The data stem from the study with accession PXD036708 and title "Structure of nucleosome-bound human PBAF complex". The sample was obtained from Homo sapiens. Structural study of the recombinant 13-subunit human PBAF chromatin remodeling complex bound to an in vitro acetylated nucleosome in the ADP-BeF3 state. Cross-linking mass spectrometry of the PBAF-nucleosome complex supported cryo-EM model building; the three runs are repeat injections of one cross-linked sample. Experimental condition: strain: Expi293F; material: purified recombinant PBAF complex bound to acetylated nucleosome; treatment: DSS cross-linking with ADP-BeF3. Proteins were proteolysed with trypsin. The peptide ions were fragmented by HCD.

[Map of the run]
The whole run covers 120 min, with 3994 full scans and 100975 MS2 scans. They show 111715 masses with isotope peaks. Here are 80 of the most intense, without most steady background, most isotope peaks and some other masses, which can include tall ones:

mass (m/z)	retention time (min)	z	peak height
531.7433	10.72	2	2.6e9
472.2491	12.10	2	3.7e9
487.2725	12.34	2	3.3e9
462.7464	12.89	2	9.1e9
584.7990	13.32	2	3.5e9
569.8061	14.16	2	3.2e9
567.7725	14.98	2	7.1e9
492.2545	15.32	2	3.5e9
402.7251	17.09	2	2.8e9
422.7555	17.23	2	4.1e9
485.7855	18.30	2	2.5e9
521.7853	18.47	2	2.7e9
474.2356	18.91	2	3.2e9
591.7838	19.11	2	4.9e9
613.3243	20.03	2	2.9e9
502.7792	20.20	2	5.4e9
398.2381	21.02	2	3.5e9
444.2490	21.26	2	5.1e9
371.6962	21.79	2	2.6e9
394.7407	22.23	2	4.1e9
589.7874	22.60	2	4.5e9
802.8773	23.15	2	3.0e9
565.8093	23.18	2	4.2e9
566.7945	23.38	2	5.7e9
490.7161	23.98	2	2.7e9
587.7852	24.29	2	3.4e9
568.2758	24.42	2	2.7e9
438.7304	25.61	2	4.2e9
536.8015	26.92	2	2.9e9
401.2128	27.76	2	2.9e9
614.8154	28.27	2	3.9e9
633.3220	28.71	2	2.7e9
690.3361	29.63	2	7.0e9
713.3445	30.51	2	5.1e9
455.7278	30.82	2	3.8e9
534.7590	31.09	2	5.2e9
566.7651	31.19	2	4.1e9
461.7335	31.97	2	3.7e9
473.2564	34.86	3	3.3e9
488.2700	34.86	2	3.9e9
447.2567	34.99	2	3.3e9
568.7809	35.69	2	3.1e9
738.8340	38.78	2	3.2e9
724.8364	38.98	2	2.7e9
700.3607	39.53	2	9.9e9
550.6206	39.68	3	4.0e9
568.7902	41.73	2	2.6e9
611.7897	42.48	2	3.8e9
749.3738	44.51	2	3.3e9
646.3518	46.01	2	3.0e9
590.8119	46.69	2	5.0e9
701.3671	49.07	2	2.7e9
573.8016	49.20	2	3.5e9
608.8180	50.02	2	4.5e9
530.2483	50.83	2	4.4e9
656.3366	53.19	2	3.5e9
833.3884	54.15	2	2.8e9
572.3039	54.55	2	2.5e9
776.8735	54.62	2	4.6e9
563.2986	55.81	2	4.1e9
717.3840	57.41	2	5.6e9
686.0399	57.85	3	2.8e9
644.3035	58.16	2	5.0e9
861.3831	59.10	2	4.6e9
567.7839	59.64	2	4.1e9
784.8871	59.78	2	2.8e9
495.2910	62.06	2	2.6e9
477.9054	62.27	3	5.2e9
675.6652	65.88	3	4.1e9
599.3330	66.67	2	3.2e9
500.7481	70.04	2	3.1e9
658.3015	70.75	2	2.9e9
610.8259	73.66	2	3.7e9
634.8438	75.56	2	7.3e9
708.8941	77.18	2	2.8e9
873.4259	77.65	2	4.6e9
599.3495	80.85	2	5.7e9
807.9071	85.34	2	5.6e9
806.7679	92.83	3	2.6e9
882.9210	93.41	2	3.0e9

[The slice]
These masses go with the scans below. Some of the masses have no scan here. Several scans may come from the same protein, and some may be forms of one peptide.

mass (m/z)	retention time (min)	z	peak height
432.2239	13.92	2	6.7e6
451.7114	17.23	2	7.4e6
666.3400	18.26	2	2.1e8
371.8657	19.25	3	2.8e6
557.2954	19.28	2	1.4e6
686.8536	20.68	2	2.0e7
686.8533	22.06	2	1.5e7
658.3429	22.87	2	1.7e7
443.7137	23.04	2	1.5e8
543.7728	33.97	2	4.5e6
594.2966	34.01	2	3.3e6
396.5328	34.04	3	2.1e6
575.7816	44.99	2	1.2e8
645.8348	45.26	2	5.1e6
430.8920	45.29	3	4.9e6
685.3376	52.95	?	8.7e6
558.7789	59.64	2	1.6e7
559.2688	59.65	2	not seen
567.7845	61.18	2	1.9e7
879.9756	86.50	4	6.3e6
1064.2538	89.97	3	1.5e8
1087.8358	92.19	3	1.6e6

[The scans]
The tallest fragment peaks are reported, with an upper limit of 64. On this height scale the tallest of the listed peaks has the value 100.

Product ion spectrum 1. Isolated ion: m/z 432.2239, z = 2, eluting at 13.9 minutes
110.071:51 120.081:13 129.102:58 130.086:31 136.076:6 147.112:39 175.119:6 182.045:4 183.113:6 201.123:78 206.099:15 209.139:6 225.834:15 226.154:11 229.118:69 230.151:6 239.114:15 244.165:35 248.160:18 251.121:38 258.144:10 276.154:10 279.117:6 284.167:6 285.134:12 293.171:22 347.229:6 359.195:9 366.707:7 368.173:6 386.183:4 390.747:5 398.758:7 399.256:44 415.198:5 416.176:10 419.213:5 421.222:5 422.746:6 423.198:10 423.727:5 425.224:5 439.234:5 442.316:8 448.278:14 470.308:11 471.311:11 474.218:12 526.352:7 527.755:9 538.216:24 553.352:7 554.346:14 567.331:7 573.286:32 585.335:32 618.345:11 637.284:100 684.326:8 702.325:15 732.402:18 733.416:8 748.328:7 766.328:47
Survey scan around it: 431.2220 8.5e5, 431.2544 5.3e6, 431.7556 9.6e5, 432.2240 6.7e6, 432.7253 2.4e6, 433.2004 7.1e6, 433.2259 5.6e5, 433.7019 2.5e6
Peptide candidates:
#1 MFHTVTK 0.99
Protein: AT-rich interactive domain-containing protein 2 (ARID2, Q68CP9)
Annotation: 129.10 (y1-H2O), 110.07 (imm H), 147.11 (y1), 251.12 (a2), 585.34 (y5), 130.09 (y1-NH3), 293.17 (y5 2+), 732.40 (y6), 248.16 (y2), 448.28 (y4), 120.08 (imm F), 416.18 (b3), 567.33 (y5-H2O), 366.71 (y6 2+), 347.23 (y3), 230.15 (y2-H2O), 279.12 (b2), 368.17 (internal-FHT-H2O), 284.17 (y5-H2O 2+), 386.18 (internal-FHT)

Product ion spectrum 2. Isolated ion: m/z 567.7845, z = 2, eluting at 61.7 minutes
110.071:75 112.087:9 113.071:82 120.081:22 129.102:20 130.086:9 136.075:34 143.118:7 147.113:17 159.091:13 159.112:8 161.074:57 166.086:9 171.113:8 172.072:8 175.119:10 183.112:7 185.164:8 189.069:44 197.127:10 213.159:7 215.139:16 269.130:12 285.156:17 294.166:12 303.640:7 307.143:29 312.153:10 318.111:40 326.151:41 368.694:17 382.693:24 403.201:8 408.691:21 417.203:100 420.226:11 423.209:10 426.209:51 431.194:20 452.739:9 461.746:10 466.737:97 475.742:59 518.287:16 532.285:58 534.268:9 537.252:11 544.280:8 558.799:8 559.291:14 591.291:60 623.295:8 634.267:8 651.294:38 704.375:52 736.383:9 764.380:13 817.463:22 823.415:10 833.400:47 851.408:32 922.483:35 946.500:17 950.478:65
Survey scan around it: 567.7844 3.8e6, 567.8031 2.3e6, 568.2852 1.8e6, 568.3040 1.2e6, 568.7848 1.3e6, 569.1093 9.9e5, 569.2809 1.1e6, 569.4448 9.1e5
Peptide candidates:
#1 GMEILGNLC[+57.0215]K 0.99
Protein: AT-rich interactive domain-containing protein 2 (ARID2, Q68CP9)
Annotation: 591.29 (y5), 161.07 (a2), 704.38 (y6), 189.07 (b2), 318.11 (b3), 307.14 (y2), 817.46 (y7), 431.19 (b4), 129.10 (y1-H2O), 946.50 (y8), 285.16 (internal-LGN), 147.11 (y1), 420.23 (y3), 534.27 (y4), 130.09 (y1-NH3), 544.28 (b5), 403.20 (y3-NH3)

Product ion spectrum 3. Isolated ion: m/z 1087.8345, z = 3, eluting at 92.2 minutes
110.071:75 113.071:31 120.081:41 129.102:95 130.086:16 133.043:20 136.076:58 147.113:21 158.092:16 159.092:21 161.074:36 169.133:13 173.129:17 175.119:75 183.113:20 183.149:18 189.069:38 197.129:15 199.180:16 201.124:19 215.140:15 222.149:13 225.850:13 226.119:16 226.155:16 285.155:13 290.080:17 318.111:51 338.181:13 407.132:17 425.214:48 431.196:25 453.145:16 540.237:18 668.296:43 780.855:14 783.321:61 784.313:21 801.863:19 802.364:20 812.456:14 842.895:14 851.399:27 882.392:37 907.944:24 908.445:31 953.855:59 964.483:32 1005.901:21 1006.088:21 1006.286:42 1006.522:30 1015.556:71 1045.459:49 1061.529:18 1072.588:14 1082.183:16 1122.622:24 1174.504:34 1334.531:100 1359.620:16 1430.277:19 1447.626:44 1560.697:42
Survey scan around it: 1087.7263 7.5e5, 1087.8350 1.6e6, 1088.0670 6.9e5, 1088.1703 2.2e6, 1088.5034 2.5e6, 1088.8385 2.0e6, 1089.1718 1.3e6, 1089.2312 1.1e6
Compared with scan 2, this peptide measures about 2126.93 Da heavier. Shared peaks include that scan's b2, b3 and b4.
Peptide candidates:
#1 GMEILGNLC[+57.0215]KAEDNGVLIC[+57.0215]EYVDQDSYR 0.99
Protein: AT-rich interactive domain-containing protein 2 (ARID2, Q68CP9)
Annotation: 1334.53 (y10), 175.12 (y1), 783.32 (y6), 136.08 (imm Y), 318.11 (b3), 1045.46 (y8), 425.21 (y3), 1447.63 (y11), 668.30 (y5), 1560.70 (y12), 189.07 (b2), 882.39 (y7), 161.07 (a2), 1174.50 (y9), 964.48 (b18 2+), 908.45 (b17 2+ isotope), 851.40 (b16 2+), 431.20 (b4), 907.94 (b17 2+), 802.36 (b15 2+ isotope), 133.04 (imm C(cam)), 801.86 (b15 2+), 540.24 (y4), 290.08 (internal-C[+57.0215]E), 158.09 (y1-NH3), 1359.62 (y23 2+), 453.15 (internal-C[+57.0215]EY), 780.86 (y12 2+), 842.90 (b16-NH3 2+), 338.18 (y2), 285.16 (internal-LGN)

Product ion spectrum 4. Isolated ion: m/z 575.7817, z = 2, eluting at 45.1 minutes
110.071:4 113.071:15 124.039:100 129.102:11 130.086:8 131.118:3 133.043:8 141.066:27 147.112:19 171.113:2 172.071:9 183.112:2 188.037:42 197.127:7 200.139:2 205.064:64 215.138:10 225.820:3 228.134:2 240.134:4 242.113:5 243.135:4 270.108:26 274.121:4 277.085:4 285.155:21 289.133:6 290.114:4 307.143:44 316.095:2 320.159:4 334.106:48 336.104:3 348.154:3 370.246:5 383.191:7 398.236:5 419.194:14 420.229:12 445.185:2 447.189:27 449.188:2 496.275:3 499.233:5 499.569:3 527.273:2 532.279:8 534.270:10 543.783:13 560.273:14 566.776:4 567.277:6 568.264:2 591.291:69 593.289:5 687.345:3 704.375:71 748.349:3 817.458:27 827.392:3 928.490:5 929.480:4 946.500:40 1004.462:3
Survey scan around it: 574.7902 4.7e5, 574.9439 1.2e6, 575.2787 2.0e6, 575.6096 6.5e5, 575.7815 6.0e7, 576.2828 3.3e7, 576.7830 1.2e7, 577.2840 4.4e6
Compared with scan 2, this peptide measures about 15.99 Da heavier. The peaks in common include scan 2's y1, y2, y3, y4, y5, y6, y7 and y8. Shifted by that mass: scan 2's b2 to 205.06, b3 to 334.11, b4 to 447.19, b5 to 560.27.
Peptide candidates:
#1 GM[+15.9949]EILGNLC[+57.0215]K 0.99
Protein: AT-rich interactive domain-containing protein 2 (ARID2, Q68CP9)
Annotation: 704.38 (y6), 591.29 (y5), 205.06 (b2), 334.11 (b3), 307.14 (y2), 946.50 (y8), 447.19 (b4), 141.07 (b2-CH4SO), 817.46 (y7), 270.11 (b3-CH4SO), 285.16 (internal-LGN), 147.11 (y1), 560.27 (b5), 419.19 (a4), 543.78 (precursor-CH4SO 2+), 420.23 (y3), 129.10 (y1-H2O), 534.27 (y4), 215.14 (internal-EI-CO), 172.07 (internal-GN), 130.09 (y1-NH3), 133.04 (imm C(cam)), 532.28 (a5), 383.19 (b4-CH4SO), 289.13 (y2-H2O), 398.24 (internal-ILGN), 928.49 (y8-H2O), 277.09 (internal-M[+15.9949]E), 929.48 (y8-NH3), 290.11 (y2-NH3), 243.14 (internal-EI), 274.12 (internal-LC[+57.0215]), 566.78 (precursor-H2O 2+), 687.35 (y6-NH3), 496.28 (b5-CH4SO), 827.39 (b8-NH3), 316.10 (b3-H2O), 200.14 (internal-NL-CO), 171.11 (internal-LG), 228.13 (internal-NL), 445.19 (internal-GNLC[+57.0215])

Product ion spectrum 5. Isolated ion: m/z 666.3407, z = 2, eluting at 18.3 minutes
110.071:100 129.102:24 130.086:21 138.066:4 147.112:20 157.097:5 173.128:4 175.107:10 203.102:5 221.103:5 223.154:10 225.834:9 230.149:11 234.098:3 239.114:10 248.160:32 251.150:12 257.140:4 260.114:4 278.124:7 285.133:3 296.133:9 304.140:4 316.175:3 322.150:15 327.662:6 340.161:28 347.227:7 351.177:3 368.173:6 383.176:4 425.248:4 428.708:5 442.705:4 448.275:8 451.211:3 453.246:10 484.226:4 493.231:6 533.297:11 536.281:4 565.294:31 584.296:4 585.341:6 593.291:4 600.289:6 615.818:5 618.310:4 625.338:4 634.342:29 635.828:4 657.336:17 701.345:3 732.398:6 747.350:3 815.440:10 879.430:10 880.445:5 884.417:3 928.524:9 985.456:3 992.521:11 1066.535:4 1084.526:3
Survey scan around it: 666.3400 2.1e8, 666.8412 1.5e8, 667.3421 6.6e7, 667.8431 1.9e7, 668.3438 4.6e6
Compared with scan 1, the neutral mass is about 468.23 Da heavier. Recurring here: scan 1's y1, y2, y3, y4, y5 and y6. Moved by the same mass: scan 1's b2 to 747.35 (b6 here), b3 to 884.42 (b7 here).
Peptide candidates:
#1 TTHLM[+15.9949]FHTVTK 0.99
Protein: AT-rich interactive domain-containing protein 2 (ARID2, Q68CP9)
Annotation: 110.07 (imm H), 248.16 (y2), 565.29 (y9 2+), 634.34 (precursor-CH4SO 2+), 340.16 (b3), 129.10 (y1-H2O), 130.09 (y1-NH3), 147.11 (y1), 657.34 (precursor-H2O 2+), 322.15 (b3-H2O), 251.15 (internal-HL), 992.52 (y8), 533.30 (y9-CH4SO 2+), 230.15 (y2-H2O), 175.11 (a2), 879.43 (y7), 815.44 (y7-CH4SO), 453.25 (b4), 223.15 (internal-HL-CO), 239.11 (internal-TH), 928.52 (y8-CH4SO), 448.28 (y4), 347.23 (y3), 732.40 (y6), 585.34 (y5), 600.29 (b5), 493.23 (b8 2+), 203.10 (b2), 221.10 (internal-TH-H2O), 615.82 (y10 2+), 442.71 (b7 2+), 484.23 (b8-H2O 2+), 536.28 (b5-CH4SO), 593.29 (b10 2+), 257.14 (internal-FH-CO), 425.25 (a4), 747.35 (b6), 985.46 (b8), 1084.53 (b9), 285.13 (internal-FH), 884.42 (b7)

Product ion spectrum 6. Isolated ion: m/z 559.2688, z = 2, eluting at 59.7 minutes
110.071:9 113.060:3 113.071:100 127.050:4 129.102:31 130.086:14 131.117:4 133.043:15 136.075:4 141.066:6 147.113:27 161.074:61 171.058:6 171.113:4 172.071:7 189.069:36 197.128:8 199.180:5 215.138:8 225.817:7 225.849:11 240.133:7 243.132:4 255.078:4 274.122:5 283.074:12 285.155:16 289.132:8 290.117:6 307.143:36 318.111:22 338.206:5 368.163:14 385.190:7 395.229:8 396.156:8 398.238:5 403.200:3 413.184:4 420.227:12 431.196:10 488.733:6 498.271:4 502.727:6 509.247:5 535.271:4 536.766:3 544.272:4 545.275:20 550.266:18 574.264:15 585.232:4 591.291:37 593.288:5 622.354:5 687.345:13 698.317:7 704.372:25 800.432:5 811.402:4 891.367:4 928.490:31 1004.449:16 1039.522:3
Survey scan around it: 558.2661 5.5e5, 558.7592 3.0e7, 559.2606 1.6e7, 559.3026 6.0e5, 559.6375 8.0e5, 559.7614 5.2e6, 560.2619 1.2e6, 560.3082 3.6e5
Peptide candidates:
#1 GMEILGN[-17.0265]LC[+57.0215]K 0.50
Protein: AT-rich interactive domain-containing protein 2 (ARID2, Q68CP9), if the peptide is right
Annotation: 161.07 (a2), 189.07 (b2), 307.14 (y2), 129.10 (y1-H2O), 147.11 (y1), 318.11 (b3), 550.27 (precursor-H2O 2+), 574.26 (y5), 133.04 (imm C(cam)), 130.09 (y1-NH3), 687.35 (y6), 420.23 (y3), 431.20 (b4), 289.13 (y2-H2O), 698.32 (b7), 171.06 (b2-H2O), 290.12 (a3), 800.43 (y7), 413.18 (b4-H2O), 811.40 (b8), 403.20 (y3-NH3)

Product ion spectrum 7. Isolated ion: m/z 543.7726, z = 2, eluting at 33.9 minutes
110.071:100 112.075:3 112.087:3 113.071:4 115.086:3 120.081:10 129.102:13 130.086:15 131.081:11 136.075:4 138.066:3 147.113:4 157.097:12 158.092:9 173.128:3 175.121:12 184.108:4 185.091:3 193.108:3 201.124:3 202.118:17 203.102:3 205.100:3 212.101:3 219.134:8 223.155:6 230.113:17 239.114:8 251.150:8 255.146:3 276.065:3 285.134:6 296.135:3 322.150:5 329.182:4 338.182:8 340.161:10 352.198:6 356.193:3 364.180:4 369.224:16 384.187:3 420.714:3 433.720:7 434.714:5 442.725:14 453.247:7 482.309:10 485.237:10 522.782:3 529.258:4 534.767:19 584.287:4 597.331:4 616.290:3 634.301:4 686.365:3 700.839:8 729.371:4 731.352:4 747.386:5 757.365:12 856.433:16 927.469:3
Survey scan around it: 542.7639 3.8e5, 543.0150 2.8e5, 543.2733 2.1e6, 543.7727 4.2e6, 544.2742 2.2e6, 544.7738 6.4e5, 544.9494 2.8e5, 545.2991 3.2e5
Against scan 5, the neutral mass is about 245.14 Da lighter. Recurring here: scan 5's b2, b3 and b4. Moved by the same mass, divided by the ion's charge: scan 5's y7 to 634.30 (y5 here), y8 to 747.39 (y6 here), y9 2+ to 442.73 (y7 2+ here).
Peptide candidates:
#1 TTHLMFHTV 0.99
Protein: AT-rich interactive domain-containing protein 2 (ARID2, Q68CP9)
Annotation: 110.07 (imm H), 534.77 (precursor-H2O 2+), 442.73 (y7 2+), 485.24 (b8 2+), 340.16 (b3), 120.08 (imm F), 338.18 (y3-H2O), 219.13 (y2), 251.15 (internal-HL), 239.11 (internal-TH), 433.72 (y7-H2O 2+), 453.25 (b4), 285.13 (internal-FH), 223.16 (internal-HL-CO), 352.20 (internal-THL), 434.71 (b7 2+), 747.39 (y6), 322.15 (b3-H2O), 634.30 (y5), 584.29 (b5), 731.35 (b6), 529.26 (internal-HLMF), 729.37 (y6-H2O), 356.19 (y3), 616.29 (y5-H2O), 201.12 (y2-H2O), 185.09 (b2-H2O), 203.10 (b2)

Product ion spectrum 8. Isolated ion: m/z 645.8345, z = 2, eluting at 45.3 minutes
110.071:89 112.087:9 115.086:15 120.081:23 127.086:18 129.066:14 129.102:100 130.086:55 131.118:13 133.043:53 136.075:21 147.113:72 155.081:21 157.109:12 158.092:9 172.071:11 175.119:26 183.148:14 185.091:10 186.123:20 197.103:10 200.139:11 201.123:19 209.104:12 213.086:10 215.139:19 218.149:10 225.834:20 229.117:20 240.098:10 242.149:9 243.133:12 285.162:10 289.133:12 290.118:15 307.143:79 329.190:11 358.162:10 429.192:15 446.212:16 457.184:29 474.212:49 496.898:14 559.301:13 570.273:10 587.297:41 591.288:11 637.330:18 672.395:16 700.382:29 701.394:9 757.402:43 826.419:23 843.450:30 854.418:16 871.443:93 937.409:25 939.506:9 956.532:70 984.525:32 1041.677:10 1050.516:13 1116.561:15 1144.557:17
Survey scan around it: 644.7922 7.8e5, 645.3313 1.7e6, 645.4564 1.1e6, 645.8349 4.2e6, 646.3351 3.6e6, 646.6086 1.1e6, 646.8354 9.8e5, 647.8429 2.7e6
Against scan 2, this peptide measures about 156.10 Da heavier. Recurring here: that scan's y1, y2 and y5. Moved by the same mass: scan 2's b3 to 474.21 (b4 here), b4 to 587.30 (b5 here), b5 to 700.38 (b6 here).
Peptide candidates:
#1 RGMEILGNLC[+57.0215]K 0.99
Protein: AT-rich interactive domain-containing protein 2 (ARID2, Q68CP9)
Annotation: 129.10 (y1-H2O), 871.44 (b8), 307.14 (y2), 147.11 (y1), 956.53 (a9), 130.09 (y1-NH3), 133.04 (imm C(cam)), 474.21 (b4), 757.40 (b7), 587.30 (b5), 984.53 (b9), 843.45 (a8), 457.18 (b4-NH3), 700.38 (b6), 215.14 (internal-EI-CO), 1144.56 (b10), 854.42 (b8-NH3), 290.12 (y2-NH3), 1116.56 (y10-H2O), 559.30 (a5), 243.13 (internal-EI), 289.13 (y2-H2O), 172.07 (internal-GN), 591.29 (y5), 570.27 (b5-NH3), 197.10 (b2-NH3), 112.09 (imm R-NH3)

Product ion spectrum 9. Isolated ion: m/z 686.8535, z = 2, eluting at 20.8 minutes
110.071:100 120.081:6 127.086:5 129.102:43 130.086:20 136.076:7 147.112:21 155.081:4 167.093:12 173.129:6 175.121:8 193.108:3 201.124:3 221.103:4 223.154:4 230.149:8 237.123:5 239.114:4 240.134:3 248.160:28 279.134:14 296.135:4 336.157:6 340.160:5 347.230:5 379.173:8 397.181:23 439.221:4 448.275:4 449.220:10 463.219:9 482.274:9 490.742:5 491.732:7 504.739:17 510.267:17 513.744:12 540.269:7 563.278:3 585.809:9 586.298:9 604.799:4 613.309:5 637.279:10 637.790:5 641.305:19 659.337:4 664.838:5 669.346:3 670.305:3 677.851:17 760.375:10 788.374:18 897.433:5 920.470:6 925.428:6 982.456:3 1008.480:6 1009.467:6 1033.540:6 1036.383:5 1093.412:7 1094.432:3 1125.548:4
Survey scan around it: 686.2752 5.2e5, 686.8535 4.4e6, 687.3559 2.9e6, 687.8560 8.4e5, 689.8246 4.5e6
Compared with scan 5, the neutral mass is about 41.03 Da heavier. Recurring here: scan 5's y1, y2, y3 and y4. Moved by the same mass, divided by the ion's charge: scan 5's b5 to 641.31, b6 to 788.37, b7 to 925.43, b7 2+ to 463.22, b8 2+ to 513.74.
Peptide candidates:
#1 TTH[+57.0215]LMFHTVTK 0.65
Protein: AT-rich interactive domain-containing protein 2 (ARID2, Q68CP9), if the peptide is right
Annotation: 110.07 (imm H), 129.10 (y1-H2O), 248.16 (y2), 397.18 (b3), 147.11 (y1), 130.09 (y1-NH3), 641.31 (b5), 788.37 (b6), 510.27 (b4), 504.74 (b8-H2O 2+), 677.85 (precursor-H2O 2+), 513.74 (b8 2+), 760.38 (a6), 585.81 (y9 2+), 482.27 (a4), 463.22 (b7 2+), 230.15 (y2-H2O), 379.17 (b3-H2O), 925.43 (b7), 173.13 (internal-TV-CO), 1008.48 (b8-H2O), 120.08 (imm F), 897.43 (a7), 347.23 (y3), 613.31 (a5), 296.14 (internal-TH[+57.0215]), 239.11 (internal-HT), 1125.55 (b9), 604.80 (b10-H2O 2+), 448.28 (y4), 221.10 (internal-HT-H2O), 201.12 (internal-TV), 563.28 (b9 2+)

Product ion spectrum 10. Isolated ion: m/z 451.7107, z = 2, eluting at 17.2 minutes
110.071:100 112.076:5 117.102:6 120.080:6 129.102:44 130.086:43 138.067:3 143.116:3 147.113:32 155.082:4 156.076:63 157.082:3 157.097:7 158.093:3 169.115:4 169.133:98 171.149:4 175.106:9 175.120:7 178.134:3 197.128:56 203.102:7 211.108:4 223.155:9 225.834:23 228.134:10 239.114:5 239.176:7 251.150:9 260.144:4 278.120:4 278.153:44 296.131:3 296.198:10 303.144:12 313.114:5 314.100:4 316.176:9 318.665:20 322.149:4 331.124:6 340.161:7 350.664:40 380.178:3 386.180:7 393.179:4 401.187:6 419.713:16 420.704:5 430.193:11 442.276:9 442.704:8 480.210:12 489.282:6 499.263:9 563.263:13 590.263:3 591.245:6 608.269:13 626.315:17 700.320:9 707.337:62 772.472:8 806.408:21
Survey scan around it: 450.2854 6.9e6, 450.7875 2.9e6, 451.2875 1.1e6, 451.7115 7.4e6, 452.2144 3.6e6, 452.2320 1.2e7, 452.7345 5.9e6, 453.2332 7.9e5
Against scan 5, the neutral mass is about 429.26 Da lighter. Recurring here: that scan's b2 and b3. Moved by the same mass, divided by the ion's charge: that scan's y5 to 156.08 (y1 here), y6 to 303.14 (y2 here), y8 to 563.26 (y4 here), y9 2+ to 350.66 (y5 2+ here), y10 2+ to 401.19 (y6 2+ here).
Peptide candidates:
#1 TTHLM[+15.9949]FH 0.98
Protein: AT-rich interactive domain-containing protein 2 (ARID2, Q68CP9)
Annotation: 110.07 (imm H), 156.08 (y1), 350.66 (y5 2+), 318.67 (y5-CH4SO 2+), 419.71 (precursor-CH4SO 2+), 563.26 (y4), 303.14 (y2), 700.32 (y5), 175.11 (a2), 499.26 (y4-CH4SO), 442.70 (precursor-H2O 2+), 340.16 (b3), 386.18 (y3-CH4SO), 203.10 (b2), 401.19 (y6 2+), 120.08 (imm F), 322.15 (b3-H2O), 138.07 (y1-H2O), 157.08 (y1 isotope)

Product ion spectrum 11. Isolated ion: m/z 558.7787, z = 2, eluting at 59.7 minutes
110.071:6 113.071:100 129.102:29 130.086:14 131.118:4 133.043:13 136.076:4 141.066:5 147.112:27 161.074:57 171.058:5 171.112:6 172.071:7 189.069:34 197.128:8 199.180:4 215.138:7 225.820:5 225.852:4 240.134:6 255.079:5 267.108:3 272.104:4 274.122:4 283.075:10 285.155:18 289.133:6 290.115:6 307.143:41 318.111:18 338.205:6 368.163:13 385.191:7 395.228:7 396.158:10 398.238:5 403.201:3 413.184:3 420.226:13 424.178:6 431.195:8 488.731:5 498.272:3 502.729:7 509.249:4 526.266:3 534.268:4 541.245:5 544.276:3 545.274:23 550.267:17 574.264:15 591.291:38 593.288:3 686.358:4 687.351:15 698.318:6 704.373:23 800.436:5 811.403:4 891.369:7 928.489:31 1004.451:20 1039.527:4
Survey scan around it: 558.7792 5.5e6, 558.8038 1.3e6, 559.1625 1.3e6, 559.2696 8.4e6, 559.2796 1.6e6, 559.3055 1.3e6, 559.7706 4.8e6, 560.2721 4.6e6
Peptide candidates: not identified

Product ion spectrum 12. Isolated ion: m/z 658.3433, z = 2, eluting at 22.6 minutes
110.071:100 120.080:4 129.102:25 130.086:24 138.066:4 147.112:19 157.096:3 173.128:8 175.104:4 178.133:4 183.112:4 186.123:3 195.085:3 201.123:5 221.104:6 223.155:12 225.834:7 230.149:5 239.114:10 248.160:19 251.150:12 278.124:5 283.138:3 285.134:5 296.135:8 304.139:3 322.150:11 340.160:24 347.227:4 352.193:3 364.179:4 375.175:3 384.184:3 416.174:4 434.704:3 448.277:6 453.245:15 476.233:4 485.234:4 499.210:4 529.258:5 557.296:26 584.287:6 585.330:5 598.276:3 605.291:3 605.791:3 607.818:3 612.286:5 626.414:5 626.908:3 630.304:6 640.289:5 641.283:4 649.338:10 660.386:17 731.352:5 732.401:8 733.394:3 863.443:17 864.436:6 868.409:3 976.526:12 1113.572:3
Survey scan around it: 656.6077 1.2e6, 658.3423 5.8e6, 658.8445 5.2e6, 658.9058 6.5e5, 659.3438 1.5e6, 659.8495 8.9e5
Compared with scan 5, the neutral mass is about 15.99 Da lighter. The peaks in common include that scan's b3, b4, y1, y2, y3, y4, y5 and y6. Moved by the same mass, divided by the ion's charge: that scan's b5 to 584.29, b6 to 731.35, b7 to 868.41, b7 2+ to 434.70, b8 2+ to 485.23.
Peptide candidates:
#1 TTHLMFHTVTK 0.99
Protein: AT-rich interactive domain-containing protein 2 (ARID2, Q68CP9)
Annotation: 110.07 (imm H), 557.30 (y9 2+), 129.10 (y1-H2O), 340.16 (b3), 130.09 (y1-NH3), 248.16 (y2), 147.11 (y1), 863.44 (y7), 453.25 (b4), 251.15 (internal-HL), 976.53 (y8), 223.16 (internal-HL-CO), 322.15 (b3-H2O), 239.11 (internal-TH), 649.34 (precursor-H2O 2+), 732.40 (y6), 173.13 (internal-TV-CO), 221.10 (internal-TH-H2O), 448.28 (y4), 584.29 (b5), 230.15 (y2-H2O), 585.33 (y5), 201.12 (internal-TV), 285.13 (internal-FH), 529.26 (internal-HLMF), 731.35 (b6), 485.23 (b8 2+), 416.17 (internal-MFH), 183.11 (internal-TV-H2O), 120.08 (imm F), 347.23 (y3), 434.70 (b7 2+), 868.41 (b7), 607.82 (y10 2+)

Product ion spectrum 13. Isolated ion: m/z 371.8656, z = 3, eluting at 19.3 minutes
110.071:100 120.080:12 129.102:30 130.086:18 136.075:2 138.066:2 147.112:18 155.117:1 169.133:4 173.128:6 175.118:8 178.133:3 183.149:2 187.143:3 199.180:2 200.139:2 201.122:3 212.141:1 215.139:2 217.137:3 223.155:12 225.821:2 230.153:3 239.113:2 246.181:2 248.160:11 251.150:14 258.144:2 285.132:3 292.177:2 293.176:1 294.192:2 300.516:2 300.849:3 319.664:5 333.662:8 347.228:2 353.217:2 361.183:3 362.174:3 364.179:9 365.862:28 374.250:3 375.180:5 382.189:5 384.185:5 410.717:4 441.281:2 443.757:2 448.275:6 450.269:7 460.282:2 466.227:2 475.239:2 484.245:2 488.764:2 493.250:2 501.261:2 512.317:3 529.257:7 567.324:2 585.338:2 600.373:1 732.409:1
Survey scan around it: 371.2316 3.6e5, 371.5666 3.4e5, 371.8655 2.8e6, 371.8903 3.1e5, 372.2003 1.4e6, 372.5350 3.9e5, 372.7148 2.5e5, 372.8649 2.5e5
Against scan 12, this peptide measures about 202.10 Da lighter. The peaks in common include scan 12's y1, y2, y3, y4, y5 and y6. Moved by the same mass, divided by the ion's charge: that scan's b4 to 251.15 (b2 here), b5 to 382.19 (b3 here), b6 to 529.26 (b4 here), b7 2+ to 333.66 (b5 2+ here), b8 2+ to 384.19 (b6 2+ here).
Peptide candidates:
#1 HLMFHTVTK 0.99
Protein: AT-rich interactive domain-containing protein 2 (ARID2, Q68CP9)
Annotation: 110.07 (imm H), 129.10 (y1-H2O), 365.86 (precursor-H2O 3+), 147.11 (y1), 130.09 (y1-NH3), 251.15 (b2), 223.16 (a2), 120.08 (imm F), 248.16 (y2), 364.18 (b3-H2O), 333.66 (b5 2+), 529.26 (b4), 448.28 (y4), 173.13 (internal-TV-CO), 384.19 (b6 2+), 375.18 (b6-H2O 2+), 382.19 (b3), 201.12 (internal-TV), 285.13 (internal-FH), 230.15 (y2-H2O), 239.11 (internal-HT), 501.26 (a4), 475.24 (b8-H2O 2+), 484.25 (b8 2+), 488.76 (y8 2+), 585.34 (y5), 347.23 (y3), 567.32 (y5-H2O), 732.41 (y6)

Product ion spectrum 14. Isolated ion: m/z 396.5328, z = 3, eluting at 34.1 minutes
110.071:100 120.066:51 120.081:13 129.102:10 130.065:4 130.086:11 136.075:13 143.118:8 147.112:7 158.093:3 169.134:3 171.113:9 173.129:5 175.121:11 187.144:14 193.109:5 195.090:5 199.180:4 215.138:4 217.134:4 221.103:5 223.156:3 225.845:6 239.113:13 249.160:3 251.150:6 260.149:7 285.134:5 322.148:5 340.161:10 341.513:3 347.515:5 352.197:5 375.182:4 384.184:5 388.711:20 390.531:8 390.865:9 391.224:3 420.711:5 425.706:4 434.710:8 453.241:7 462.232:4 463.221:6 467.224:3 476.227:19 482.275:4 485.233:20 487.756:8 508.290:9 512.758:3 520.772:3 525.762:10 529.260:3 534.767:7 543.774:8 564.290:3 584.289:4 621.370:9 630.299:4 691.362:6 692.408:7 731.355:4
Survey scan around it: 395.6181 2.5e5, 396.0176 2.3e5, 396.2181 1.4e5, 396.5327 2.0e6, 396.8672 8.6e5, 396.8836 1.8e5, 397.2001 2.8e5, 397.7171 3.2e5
Compared with scan 7, this peptide measures about 101.05 Da heavier. Shared peaks include that scan's b3, b4, b5, b6, b7 2+ and b8 2+.
Peptide candidates:
#1 TTHLMFHTVT 0.98
Protein: AT-rich interactive domain-containing protein 2 (ARID2, Q68CP9)
Annotation: 110.07 (imm H), 120.07 (y1), 485.23 (b8 2+), 476.23 (b8-H2O 2+), 239.11 (internal-TH), 120.08 (imm F), 525.76 (b9-H2O 2+), 340.16 (b3), 390.87 (precursor-H2O 3+ isotope), 390.53 (precursor-H2O 3+), 434.71 (b7 2+), 543.77 (y9 2+), 534.77 (b9 2+), 453.24 (b4), 251.15 (internal-HL), 352.20 (internal-THL), 322.15 (b3-H2O), 285.13 (internal-FH), 221.10 (internal-TH-H2O), 584.29 (b5), 425.71 (b7-H2O 2+), 731.36 (b6), 223.16 (internal-HL-CO), 529.26 (internal-HLMF)

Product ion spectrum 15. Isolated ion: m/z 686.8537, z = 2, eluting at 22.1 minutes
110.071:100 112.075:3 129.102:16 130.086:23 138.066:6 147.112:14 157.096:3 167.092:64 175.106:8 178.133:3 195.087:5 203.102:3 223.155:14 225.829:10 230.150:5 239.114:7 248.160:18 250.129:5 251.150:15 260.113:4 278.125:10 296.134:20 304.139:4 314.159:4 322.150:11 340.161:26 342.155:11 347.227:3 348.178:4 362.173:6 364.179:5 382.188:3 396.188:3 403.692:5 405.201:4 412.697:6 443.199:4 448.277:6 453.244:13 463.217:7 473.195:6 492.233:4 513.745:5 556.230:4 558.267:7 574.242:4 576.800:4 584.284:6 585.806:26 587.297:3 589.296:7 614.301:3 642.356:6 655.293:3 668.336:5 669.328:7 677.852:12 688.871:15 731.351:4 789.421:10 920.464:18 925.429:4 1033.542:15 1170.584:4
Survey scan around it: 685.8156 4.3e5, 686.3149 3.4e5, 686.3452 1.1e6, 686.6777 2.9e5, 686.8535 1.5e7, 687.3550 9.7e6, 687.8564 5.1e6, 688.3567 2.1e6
Relative to scan 12, this peptide measures about 57.02 Da heavier. Recurring here: that scan's b3, b4, b5, b6, y1, y2, y3 and y4. Shifted by that mass, divided by the ion's charge: scan 12's b7 to 925.43, b7 2+ to 463.22, b8 2+ to 513.75, y5 to 642.36, y6 to 789.42.
Peptide candidates:
#1 TTHLMFH[+57.0215]TVTK 0.90
Protein: AT-rich interactive domain-containing protein 2 (ARID2, Q68CP9)
Annotation: 110.07 (imm H), 340.16 (b3), 585.81 (y9 2+), 130.09 (y1-NH3), 296.13 (internal-H[+57.0215]T), 248.16 (y2), 920.46 (y7), 129.10 (y1-H2O), 1033.54 (y8), 251.15 (internal-HL), 147.11 (y1), 223.16 (internal-HL-CO), 453.24 (b4), 677.85 (precursor-H2O 2+), 342.16 (internal-FH[+57.0215]), 322.15 (b3-H2O), 278.13 (internal-H[+57.0215]T-H2O), 789.42 (y6), 175.11 (a2), 239.11 (internal-TH), 463.22 (b7 2+), 473.20 (internal-MFH[+57.0215]), 448.28 (y4), 584.28 (b5), 642.36 (y5), 513.75 (b8 2+), 230.15 (y2-H2O), 574.24 (internal-MFH[+57.0215]T), 731.35 (b6), 925.43 (b7), 314.16 (internal-FH[+57.0215]-CO), 576.80 (y9-H2O 2+), 443.20 (internal-FH[+57.0215]T), 347.23 (y3), 203.10 (b2), 382.19 (internal-HLM)

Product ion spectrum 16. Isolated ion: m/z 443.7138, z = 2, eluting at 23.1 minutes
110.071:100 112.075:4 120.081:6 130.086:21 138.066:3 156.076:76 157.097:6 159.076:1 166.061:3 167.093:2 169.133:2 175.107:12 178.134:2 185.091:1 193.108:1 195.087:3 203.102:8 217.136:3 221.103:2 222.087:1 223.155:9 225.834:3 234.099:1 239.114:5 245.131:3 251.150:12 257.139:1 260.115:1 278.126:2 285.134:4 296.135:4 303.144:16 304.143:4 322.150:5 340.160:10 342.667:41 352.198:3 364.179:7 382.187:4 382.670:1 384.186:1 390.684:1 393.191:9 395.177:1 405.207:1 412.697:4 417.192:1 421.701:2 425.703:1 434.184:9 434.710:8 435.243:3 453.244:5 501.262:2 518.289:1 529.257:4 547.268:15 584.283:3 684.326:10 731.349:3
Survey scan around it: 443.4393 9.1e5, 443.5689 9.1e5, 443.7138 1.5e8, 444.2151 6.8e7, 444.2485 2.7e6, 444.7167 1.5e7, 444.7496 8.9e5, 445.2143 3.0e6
Against scan 10, this peptide measures about 15.99 Da lighter. The peaks in common include scan 10's b2, b3, y1 and y2. Shifted by that mass, divided by the ion's charge: scan 10's y4 to 547.27, y5 to 684.33, y5 2+ to 342.67, y6 2+ to 393.19.
Peptide candidates:
#1 TTHLMFH 0.99
Protein: AT-rich interactive domain-containing protein 2 (ARID2, Q68CP9)
Annotation: 110.07 (imm H), 156.08 (y1), 342.67 (y5 2+), 303.14 (y2), 547.27 (y4), 175.11 (a2), 251.15 (internal-HL), 340.16 (b3), 684.33 (y5), 434.18 (y3), 223.16 (internal-HL-CO), 393.19 (y6 2+), 203.10 (b2), 434.71 (precursor-H2O 2+), 120.08 (imm F), 239.11 (internal-TH), 322.15 (b3-H2O), 453.24 (b4), 285.13 (y2-H2O), 382.19 (internal-HLM), 529.26 (y4-H2O), 138.07 (y1-H2O), 731.35 (b6), 217.14 (internal-LM-CO), 584.28 (b5), 245.13 (internal-LM), 352.20 (internal-THL), 221.10 (internal-TH-H2O), 384.19 (y6-H2O 2+), 185.09 (b2-H2O)

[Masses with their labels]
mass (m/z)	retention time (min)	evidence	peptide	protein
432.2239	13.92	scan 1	MFHTVTK	ARID2
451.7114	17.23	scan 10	TTHLM[+15.9949]FH	ARID2
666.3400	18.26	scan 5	TTHLM[+15.9949]FHTVTK	ARID2
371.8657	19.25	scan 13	HLMFHTVTK	ARID2
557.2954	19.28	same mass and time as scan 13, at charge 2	HLMFHTVTK	ARID2
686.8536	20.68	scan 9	TTH[+57.0215]LMFHTVTK (uncertain)	ARID2, if the peptide is right
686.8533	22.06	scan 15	TTHLMFH[+57.0215]TVTK	ARID2
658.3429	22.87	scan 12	TTHLMFHTVTK	ARID2
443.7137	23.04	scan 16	TTHLMFH	ARID2
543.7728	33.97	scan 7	TTHLMFHTV	ARID2
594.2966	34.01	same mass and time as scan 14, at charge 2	TTHLMFHTVT	ARID2
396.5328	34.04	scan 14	TTHLMFHTVT	ARID2
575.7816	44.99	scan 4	GM[+15.9949]EILGNLC[+57.0215]K	ARID2
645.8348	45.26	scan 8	RGMEILGNLC[+57.0215]K	ARID2
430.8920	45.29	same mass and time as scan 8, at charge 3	RGMEILGNLC[+57.0215]K	ARID2
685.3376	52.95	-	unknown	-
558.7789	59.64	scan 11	unknown	-
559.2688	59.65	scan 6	GMEILGN[-17.0265]LC[+57.0215]K (only a guess)	ARID2, if the peptide is right
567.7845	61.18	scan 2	GMEILGNLC[+57.0215]K	ARID2
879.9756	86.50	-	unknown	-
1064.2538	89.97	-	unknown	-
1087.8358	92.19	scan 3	GMEILGNLC[+57.0215]KAEDNGVLIC[+57.0215]EYVDQDSYR	ARID2

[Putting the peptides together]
- Scans 1, 2, 3, 4, 5, 7, 8, 10, 12, 13, 14, 15 and 16: 9 peptides of AT-rich interactive domain-containing protein 2 (ARID2, Q68CP9). These scans cover residues 351-361 and 373-401 of its 1835 residues. Scans 6 and 9 may belong here too.